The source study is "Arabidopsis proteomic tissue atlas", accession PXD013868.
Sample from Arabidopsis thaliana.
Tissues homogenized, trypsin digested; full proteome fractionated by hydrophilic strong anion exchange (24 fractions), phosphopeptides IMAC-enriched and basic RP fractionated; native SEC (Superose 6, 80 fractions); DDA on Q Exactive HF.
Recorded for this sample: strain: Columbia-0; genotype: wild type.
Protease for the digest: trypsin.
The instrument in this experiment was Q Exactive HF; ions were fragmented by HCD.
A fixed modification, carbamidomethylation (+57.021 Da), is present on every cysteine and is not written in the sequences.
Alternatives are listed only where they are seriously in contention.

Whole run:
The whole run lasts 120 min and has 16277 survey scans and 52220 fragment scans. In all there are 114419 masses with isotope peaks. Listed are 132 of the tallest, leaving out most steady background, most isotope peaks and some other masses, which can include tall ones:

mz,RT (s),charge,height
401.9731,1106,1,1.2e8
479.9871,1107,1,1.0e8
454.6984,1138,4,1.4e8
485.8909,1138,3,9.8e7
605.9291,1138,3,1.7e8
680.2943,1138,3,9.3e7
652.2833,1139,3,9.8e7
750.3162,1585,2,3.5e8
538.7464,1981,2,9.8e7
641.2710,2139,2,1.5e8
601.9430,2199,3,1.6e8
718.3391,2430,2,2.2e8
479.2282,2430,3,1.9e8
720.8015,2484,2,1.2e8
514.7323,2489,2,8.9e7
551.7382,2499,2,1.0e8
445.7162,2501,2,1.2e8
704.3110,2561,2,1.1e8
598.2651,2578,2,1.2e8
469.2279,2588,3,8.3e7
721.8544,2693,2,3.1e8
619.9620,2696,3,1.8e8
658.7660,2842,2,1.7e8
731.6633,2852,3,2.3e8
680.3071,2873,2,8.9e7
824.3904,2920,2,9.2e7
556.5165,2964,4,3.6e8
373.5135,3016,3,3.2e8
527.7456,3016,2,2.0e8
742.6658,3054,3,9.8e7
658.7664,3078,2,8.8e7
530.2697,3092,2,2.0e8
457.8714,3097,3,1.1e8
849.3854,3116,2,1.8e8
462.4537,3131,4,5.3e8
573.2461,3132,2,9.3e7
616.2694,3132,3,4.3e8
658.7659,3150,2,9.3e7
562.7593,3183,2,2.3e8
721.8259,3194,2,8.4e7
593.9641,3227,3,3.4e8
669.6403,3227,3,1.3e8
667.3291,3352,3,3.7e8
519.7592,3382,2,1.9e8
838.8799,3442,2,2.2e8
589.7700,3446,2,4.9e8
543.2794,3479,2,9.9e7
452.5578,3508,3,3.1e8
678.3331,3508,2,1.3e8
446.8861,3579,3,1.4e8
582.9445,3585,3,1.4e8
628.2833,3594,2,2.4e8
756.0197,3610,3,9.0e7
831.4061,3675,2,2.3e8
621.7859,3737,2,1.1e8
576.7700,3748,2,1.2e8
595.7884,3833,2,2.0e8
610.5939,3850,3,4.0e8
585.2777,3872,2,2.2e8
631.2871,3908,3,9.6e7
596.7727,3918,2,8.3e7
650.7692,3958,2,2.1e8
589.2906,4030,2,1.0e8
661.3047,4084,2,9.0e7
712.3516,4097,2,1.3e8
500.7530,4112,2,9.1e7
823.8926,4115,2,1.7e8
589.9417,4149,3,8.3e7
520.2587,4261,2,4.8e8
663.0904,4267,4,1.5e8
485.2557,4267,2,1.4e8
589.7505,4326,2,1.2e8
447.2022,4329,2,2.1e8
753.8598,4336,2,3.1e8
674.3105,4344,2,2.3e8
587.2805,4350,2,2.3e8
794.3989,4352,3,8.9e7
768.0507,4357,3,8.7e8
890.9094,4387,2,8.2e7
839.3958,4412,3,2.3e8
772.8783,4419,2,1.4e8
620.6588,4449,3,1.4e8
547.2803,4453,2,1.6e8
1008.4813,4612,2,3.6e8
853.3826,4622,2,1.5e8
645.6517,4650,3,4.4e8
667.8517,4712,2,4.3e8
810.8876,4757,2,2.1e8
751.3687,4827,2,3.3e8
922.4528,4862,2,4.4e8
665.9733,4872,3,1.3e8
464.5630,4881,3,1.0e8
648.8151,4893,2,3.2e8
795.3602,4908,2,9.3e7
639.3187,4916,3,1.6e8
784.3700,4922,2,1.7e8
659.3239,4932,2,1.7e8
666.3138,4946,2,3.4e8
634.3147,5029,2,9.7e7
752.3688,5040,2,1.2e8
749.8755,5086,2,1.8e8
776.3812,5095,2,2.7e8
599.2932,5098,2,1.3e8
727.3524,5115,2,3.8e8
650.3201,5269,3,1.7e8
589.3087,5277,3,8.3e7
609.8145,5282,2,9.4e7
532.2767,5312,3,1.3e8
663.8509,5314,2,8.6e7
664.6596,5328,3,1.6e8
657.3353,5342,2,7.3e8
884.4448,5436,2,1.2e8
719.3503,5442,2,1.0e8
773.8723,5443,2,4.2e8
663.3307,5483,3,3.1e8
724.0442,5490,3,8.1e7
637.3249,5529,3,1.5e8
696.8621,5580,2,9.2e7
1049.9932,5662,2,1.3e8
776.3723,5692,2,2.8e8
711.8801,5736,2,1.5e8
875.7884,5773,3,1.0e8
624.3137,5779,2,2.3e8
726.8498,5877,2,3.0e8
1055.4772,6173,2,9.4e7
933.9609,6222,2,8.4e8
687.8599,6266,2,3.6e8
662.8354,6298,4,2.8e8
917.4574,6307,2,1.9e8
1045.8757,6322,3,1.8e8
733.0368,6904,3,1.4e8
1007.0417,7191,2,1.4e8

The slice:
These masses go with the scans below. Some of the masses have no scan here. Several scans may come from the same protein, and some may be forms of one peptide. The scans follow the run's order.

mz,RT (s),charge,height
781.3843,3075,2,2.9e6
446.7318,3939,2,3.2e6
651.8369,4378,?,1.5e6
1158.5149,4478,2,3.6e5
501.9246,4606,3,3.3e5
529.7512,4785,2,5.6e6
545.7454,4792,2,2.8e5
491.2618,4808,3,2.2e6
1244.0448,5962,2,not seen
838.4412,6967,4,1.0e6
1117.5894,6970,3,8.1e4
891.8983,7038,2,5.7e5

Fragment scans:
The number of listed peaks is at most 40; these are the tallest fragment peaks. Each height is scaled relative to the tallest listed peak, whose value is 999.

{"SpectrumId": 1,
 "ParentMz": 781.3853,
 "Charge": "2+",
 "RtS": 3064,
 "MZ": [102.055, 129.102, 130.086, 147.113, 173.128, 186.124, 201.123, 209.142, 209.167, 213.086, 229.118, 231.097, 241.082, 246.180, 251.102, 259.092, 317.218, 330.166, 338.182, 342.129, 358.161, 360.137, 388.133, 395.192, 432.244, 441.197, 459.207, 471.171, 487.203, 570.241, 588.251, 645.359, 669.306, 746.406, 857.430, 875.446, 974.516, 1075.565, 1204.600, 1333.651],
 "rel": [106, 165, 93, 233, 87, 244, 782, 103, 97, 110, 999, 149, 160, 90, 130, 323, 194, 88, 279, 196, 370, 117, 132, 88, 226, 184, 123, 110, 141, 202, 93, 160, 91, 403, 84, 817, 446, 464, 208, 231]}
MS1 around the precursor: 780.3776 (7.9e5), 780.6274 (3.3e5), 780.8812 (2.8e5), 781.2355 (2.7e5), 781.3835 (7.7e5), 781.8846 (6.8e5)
Best hit: VEEETVETNVDAVK (confidence 0.99)
Source protein: 187-kDa microtubule-associated protein AIR9 (AIR9, F4IIU4)
Fragment ions: y1 (147.11), y2 (246.18), y3 (317.22), y4 (432.24), y6 (645.36), y7 (746.41), y8 (875.45), y9 (974.52), y10 (1075.57), y11 (1204.60), y12 (1333.65), b2 (229.12), b3 (358.16), b4 (487.20), b5 (588.25), y1-H2O (129.10), y1-NH3 (130.09), y8-H2O (857.43), b5-H2O (570.24), b6-H2O (669.31), a2 (201.12), a3 (330.17), a4 (459.21), internal ET-H2O (213.09), internal ET (231.10), internal EE-H2O (241.08), internal EE (259.09), internal EET-H2O (342.13), internal EET (360.14), internal EEE (388.13), imm. E (102.06)

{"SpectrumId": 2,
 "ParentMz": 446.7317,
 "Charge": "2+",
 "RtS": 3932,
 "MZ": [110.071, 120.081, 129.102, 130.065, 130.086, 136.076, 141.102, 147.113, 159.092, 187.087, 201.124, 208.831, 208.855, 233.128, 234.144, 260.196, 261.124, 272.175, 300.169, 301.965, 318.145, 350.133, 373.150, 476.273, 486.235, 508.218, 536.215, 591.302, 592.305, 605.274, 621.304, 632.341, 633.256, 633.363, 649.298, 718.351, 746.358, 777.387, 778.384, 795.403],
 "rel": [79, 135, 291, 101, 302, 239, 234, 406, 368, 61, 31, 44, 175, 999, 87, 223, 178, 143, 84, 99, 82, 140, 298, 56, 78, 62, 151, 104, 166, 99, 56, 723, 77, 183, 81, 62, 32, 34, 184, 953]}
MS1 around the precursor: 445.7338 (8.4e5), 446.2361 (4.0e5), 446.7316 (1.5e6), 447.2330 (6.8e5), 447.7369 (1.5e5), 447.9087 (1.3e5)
Best hit: PYGEWLK (confidence 0.95)
Source protein: Glutamate synthase 1 [NADH], chloroplastic (GLT1, Q9LV03)
Fragment ions: y1 (147.11), y2 (260.20), y5 (632.34), y6 (795.40), b2 (261.12), b3 (318.15), b6 (746.36), y1-H2O (129.10), y1-NH3 (130.09), y6-H2O (777.39), y6-NH3 (778.38), a2 (233.13), a6 (718.35), internal WL-CO (272.18), internal WL (300.17), internal YGE (350.13), internal GEW (373.15), internal GEWL (486.24), internal YGEW (536.22), imm. Y (136.08), imm. W (159.09)

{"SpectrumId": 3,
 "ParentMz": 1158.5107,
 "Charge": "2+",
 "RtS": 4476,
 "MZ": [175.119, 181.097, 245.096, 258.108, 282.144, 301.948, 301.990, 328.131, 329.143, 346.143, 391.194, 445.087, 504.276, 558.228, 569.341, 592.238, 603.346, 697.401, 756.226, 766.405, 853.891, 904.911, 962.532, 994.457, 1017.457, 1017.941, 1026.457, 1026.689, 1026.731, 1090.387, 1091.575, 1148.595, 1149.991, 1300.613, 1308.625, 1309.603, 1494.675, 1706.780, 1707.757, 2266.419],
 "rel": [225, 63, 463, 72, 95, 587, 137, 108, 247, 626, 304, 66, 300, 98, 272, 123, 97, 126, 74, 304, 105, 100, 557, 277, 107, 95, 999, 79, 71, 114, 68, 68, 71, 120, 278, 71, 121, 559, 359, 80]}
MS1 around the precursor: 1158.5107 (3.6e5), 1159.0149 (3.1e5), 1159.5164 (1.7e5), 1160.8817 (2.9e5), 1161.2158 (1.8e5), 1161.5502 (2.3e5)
Best hit: YTPM[Oxidation]TPDGECGEPVYVLSER (confidence 0.99)
Source protein: 187-kDa microtubule-associated protein AIR9 (AIR9, F4IIU4)
Fragment ions: y1 (175.12), y3 (391.19), y4 (504.28), y5 (603.35), y6 (766.41), y8 (962.53), y9 (1091.58), y10 (1148.60), y11 (1308.63), y15 (1706.78), y15(2+) (853.89), y18(2+) (1026.46), y18-CH4SO(2+) (994.46), y18-H2O(2+) (1017.46), y18-NH3(2+) (1017.94), b5-H2O (592.24), parent-NH3(2+) (1149.99), internal PM[Oxidation] (245.10), internal TPM[Oxidation]-H2O (328.13), internal TPM[Oxidation] (346.14)

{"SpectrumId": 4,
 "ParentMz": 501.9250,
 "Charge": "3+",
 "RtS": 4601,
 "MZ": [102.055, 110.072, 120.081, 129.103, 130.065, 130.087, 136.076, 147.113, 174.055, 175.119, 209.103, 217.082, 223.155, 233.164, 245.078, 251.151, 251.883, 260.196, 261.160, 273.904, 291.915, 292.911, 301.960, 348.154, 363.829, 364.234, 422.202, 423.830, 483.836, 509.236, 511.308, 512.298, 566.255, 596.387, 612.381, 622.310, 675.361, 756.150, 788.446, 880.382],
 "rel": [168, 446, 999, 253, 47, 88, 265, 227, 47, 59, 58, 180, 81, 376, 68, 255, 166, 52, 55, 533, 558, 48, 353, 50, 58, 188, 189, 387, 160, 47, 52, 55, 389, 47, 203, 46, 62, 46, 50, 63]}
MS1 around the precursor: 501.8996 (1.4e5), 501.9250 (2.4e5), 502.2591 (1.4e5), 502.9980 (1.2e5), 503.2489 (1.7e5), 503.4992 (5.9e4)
Best hit: FLLHLAGGEGSGW[Dioxidation]K (confidence 0.90)
Source protein: Dynamin-2B (DRP2B, Q9LQ55) (or a close relative)
Fragment ions: y1 (147.11), y3 (422.20), y4 (509.24), y5 (566.26), y6(2+) (348.15), y9 (880.38), y12(2+) (622.31), b2 (261.16), b4 (511.31), y1-H2O (129.10), y1-NH3 (130.09), a2 (233.16), internal LH-CO (223.16), internal LH (251.15), internal LLH (364.23), imm. E (102.06), imm. H (110.07), imm. F (120.08)

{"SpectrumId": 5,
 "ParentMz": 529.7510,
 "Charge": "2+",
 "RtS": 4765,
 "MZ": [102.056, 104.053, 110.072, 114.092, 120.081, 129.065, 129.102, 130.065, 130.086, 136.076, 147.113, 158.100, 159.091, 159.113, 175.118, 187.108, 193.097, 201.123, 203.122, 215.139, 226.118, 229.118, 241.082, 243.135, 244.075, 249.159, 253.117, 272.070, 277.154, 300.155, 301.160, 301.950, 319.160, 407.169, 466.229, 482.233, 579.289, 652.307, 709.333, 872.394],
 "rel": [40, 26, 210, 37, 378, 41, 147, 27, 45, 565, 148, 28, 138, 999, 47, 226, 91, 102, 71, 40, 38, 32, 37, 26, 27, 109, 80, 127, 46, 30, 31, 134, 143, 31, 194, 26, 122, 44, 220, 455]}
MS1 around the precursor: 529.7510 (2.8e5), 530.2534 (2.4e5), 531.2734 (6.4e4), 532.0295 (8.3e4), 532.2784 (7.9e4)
Best hit: SVYGWFGDK (confidence 0.99)
Source protein: hypothetical protein (AT9943_LOCUS1689, A0A7G2DXF1)
Fragment ions: y1 (147.11), y3 (319.16), y4 (466.23), y5 (652.31), y6 (709.33), y7 (872.39), b2 (187.11), y1-H2O (129.10), y1-NH3 (130.09), a2 (159.11), internal YGW (407.17), imm. F (120.08), imm. Y (136.08), imm. W (159.09)

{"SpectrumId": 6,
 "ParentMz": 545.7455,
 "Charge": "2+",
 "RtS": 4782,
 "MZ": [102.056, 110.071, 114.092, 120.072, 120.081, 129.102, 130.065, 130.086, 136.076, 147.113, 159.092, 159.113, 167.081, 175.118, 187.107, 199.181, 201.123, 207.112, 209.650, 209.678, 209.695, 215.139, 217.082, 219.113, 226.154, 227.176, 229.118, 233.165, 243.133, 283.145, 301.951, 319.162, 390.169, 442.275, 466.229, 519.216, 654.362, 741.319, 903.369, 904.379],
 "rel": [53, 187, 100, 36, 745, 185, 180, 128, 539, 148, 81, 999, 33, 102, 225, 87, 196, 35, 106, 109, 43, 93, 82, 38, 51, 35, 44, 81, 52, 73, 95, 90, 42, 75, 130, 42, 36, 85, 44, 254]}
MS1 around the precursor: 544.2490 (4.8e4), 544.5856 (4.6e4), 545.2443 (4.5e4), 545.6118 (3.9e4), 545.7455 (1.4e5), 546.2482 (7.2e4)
Relative to scan 5, this peptide measures about 31.99 Da heavier. Recurring here: that scan's b2, y1, y3 and y4. Moved by the same mass: that scan's y6 to 741.32, y7 to 904.38.
Best hit: SVYGW[Dioxidation]FGDK (confidence 0.90)
Source protein: hypothetical protein (AT9943_LOCUS1689, A0A7G2DXF1)
Fragment ions: y1 (147.11), y3 (319.16), y4 (466.23), y6 (741.32), y7 (904.38), b2 (187.11), y1-H2O (129.10), y1-NH3 (130.09), a2 (159.11), imm. F (120.08), imm. Y (136.08), imm. W (159.09)

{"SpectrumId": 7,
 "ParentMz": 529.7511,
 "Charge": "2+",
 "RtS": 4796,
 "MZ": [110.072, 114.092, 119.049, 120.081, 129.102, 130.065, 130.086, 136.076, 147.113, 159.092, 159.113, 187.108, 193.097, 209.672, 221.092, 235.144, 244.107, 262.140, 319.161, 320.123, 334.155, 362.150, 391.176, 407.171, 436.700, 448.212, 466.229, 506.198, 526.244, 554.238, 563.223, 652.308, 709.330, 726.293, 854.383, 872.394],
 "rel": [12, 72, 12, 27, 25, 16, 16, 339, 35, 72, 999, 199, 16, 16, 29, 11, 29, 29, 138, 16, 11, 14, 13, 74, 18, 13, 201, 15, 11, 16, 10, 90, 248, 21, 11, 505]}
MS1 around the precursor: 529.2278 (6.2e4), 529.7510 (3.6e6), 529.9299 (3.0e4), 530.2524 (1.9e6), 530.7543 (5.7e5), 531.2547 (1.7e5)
Same precursor as scan 5. Recurring here: that scan's b2, y1, y3, y4, y5, y6 and y7.
Best hit: SVYGWFGDK (confidence 0.99)
Source protein: hypothetical protein (AT9943_LOCUS1689, A0A7G2DXF1)
Fragment ions: y1 (147.11), y2 (262.14), y3 (319.16), y4 (466.23), y5 (652.31), y6 (709.33), y7 (872.39), y7(2+) (436.70), b2 (187.11), y1-H2O (129.10), y1-NH3 (130.09), y7-H2O (854.38), a2 (159.11), internal YG-CO (193.10), internal YG (221.09), internal GW (244.11), internal FGD (320.12), internal WF (334.16), internal GWF (391.18), internal YGW (407.17), internal YGWF (554.24), imm. F (120.08), imm. Y (136.08), imm. W (159.09)

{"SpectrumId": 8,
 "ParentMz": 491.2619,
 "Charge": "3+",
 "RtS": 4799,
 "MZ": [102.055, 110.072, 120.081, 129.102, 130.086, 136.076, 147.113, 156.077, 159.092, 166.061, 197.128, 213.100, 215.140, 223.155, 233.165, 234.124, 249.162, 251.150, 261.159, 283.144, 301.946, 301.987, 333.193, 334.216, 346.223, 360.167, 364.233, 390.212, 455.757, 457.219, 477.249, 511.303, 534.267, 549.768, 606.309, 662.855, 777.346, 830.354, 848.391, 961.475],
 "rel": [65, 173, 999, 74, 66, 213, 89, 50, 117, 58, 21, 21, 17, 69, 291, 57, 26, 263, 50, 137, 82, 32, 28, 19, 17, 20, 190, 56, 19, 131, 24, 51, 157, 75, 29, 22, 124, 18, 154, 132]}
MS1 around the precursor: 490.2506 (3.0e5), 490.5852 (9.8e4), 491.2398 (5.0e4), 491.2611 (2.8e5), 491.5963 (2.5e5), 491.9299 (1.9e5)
Against scan 4, this peptide measures about 31.99 Da lighter. Shared peaks include scan 4's b2, b4 and y1. Moved by the same mass, divided by the ion's charge: scan 4's y3 to 390.21, y4 to 477.25, y5 to 534.27, y9 to 848.39, y12(2+) to 606.31.
Best hit: FLLHLAGGEGSGWK (confidence 0.99)
Source protein: Dynamin-2B (DRP2B, Q9LQ55) (or a close relative)
Fragment ions: y1 (147.11), y2 (333.19), y3 (390.21), y4 (477.25), y5 (534.27), y8 (777.35), y9 (848.39), y10 (961.48), y11(2+) (549.77), y12(2+) (606.31), y13(2+) (662.86), b2 (261.16), b4 (511.30), y1-H2O (129.10), y1-NH3 (130.09), a2 (233.17), internal LH-CO (223.16), internal LH (251.15), internal LLH (364.23), imm. E (102.06), imm. H (110.07), imm. F (120.08), imm. W (159.09)

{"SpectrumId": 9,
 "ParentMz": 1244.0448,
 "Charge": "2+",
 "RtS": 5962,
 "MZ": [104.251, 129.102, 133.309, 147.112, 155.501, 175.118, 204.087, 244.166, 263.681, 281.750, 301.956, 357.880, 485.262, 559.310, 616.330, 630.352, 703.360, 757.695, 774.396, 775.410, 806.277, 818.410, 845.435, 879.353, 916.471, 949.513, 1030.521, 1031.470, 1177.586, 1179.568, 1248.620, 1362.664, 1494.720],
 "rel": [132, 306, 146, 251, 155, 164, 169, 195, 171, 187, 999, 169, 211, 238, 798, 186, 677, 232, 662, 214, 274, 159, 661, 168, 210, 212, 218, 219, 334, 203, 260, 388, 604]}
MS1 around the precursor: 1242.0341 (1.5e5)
Best hit: TN[Deamidated]GGSSGEDWMNAFNAAASGPDSLK with an M+2 precursor (confidence 0.65); TNGGSSGEDWMNAFNAAASGPDSLK with an M+3 precursor (confidence 0.25)
Source protein: Dynamin-2B (DRP2B, Q9LQ55)
Fragment ions (best match): y1 (147.11), y5 (559.31), y6 (616.33), y7 (703.36), y8 (774.40), y9 (845.44), y10 (916.47), y11 (1030.52), y12 (1177.59), y13 (1248.62), y14 (1362.66), b9 (806.28), y1-H2O (129.10)

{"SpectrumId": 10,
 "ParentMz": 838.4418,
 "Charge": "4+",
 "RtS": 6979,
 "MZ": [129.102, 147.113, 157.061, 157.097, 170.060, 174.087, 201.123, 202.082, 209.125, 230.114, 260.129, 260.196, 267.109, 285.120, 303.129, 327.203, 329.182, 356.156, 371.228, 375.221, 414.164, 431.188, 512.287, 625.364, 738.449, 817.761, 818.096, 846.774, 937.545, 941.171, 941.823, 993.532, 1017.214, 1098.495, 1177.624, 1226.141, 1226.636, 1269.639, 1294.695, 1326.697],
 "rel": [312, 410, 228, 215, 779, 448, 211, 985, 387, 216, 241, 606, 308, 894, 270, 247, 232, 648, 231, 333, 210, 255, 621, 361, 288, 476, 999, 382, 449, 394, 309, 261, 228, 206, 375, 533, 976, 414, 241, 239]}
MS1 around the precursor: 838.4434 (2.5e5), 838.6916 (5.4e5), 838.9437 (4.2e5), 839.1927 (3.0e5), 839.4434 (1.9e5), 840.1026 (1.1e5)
Best hit: NSTAGVGLISPPPHHDIYSIEDLAQLIHDLK (confidence 0.99)
Source protein: Glutamate synthase 1 [NADH], chloroplastic (GLT1, Q9LV03)
Fragment ions: y1 (147.11), y2 (260.20), y3 (375.22), y4 (512.29), y5 (625.36), y5(3+) (209.13), y6 (738.45), y8 (937.55), y11 (1294.70), y20(2+) (1177.62), y21(2+) (1226.14), y21(3+) (817.76), y22(2+) (1269.64), y22(3+) (846.77), y25(3+) (941.17), b2 (202.08), b3 (303.13), b5 (431.19), y1-H2O (129.10), b3-H2O (285.12), b4-H2O (356.16), b5-NH3 (414.16), a2 (174.09), internal GV (157.10), internal IS (201.12), internal TAG (230.11), internal GVGL (327.20), internal TAGV (329.18), internal GLIS (371.23), y21(3+) iso1 (818.10), y21(2+) iso1 (1226.64)

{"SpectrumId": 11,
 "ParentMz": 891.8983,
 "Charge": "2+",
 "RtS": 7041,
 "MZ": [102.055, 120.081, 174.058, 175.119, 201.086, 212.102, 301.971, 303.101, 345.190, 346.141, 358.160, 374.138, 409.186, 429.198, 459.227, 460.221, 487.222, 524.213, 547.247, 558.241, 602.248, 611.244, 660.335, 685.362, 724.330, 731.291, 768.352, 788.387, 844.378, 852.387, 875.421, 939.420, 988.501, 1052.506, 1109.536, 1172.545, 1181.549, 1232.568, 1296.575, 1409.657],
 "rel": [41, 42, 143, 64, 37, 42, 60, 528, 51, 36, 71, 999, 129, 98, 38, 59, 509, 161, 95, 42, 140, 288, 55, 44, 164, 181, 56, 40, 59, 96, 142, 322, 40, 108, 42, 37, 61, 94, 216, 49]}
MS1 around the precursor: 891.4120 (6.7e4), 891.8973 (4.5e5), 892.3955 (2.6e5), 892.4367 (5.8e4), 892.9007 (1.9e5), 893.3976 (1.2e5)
Best hit: [Acetyl]-MEAIDELSQLSDSM[Oxidation]R (confidence 0.99)
Source protein: Dynamin-2B (DRP2B, Q9LQ55)
Fragment ions: y1 (175.12), y3 (409.19), y4 (524.21), y5 (611.24), y6 (724.33), y7 (852.39), y8 (939.42), y9 (1052.51), y10 (1181.55), y11 (1296.58), y12 (1409.66), b1 (174.06), b2 (303.10), b3 (374.14), b4 (487.22), b5 (602.25), b6 (731.29), b7 (844.38), b10 (1172.55), y3-CH4SO (345.19), y5-CH4SO (547.25), y6-CH4SO (660.34), y7-CH4SO (788.39), y8-CH4SO (875.42), y9-CH4SO (988.50), y11-CH4SO (1232.57), a3 (346.14), a4 (459.23), internal EA (201.09), internal IDE (358.16), internal EAID (429.20), imm. E (102.06)

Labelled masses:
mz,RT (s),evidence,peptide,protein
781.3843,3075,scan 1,VEEETVETNVDAVK,AIR9
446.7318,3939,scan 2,PYGEWLK,GLT1
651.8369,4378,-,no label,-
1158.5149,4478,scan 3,YTPM[Oxidation]TPDGECGEPVYVLSER,AIR9
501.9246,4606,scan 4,FLLHLAGGEGSGW[Dioxidation]K,DRP2B (or a close relative)
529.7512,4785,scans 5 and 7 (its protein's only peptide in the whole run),SVYGWFGDK,hypothetical protein (A0A7G2DXF1) (rests on one peptide)
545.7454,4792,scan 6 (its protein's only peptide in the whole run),SVYGW[Dioxidation]FGDK,hypothetical protein (A0A7G2DXF1) (rests on one peptide)
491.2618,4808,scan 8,FLLHLAGGEGSGWK,DRP2B (or a close relative)
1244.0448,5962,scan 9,TN[Deamidated]GGSSGEDWMNAFNAAASGPDSLK with an M+2 precursor (uncertain),DRP2B
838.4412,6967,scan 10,NSTAGVGLISPPPHHDIYSIEDLAQLIHDLK,GLT1
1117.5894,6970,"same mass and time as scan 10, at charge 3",NSTAGVGLISPPPHHDIYSIEDLAQLIHDLK,GLT1
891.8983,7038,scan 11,[Acetyl]-MEAIDELSQLSDSM[Oxidation]R,DRP2B

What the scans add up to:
- Scans 1 and 3: 2 peptides of 187-kDa microtubule-associated protein AIR9 (AIR9, F4IIU4). These scans cover residues 8-21 and 862-881 of its 1708 residues.
- Scans 2 and 10: 2 peptides of Glutamate synthase 1 [NADH], chloroplastic (GLT1, Q9LV03). These scans cover residues 540-546 and 1120-1150 of its 2208 residues.
- Scans 4, 8, 9 and 11: 3 peptides of Dynamin-2B (DRP2B, Q9LQ55). These scans cover residues 1-15, 349-362 and 847-871 of its 920 residues. 1 of the peptides could also come from a close relative.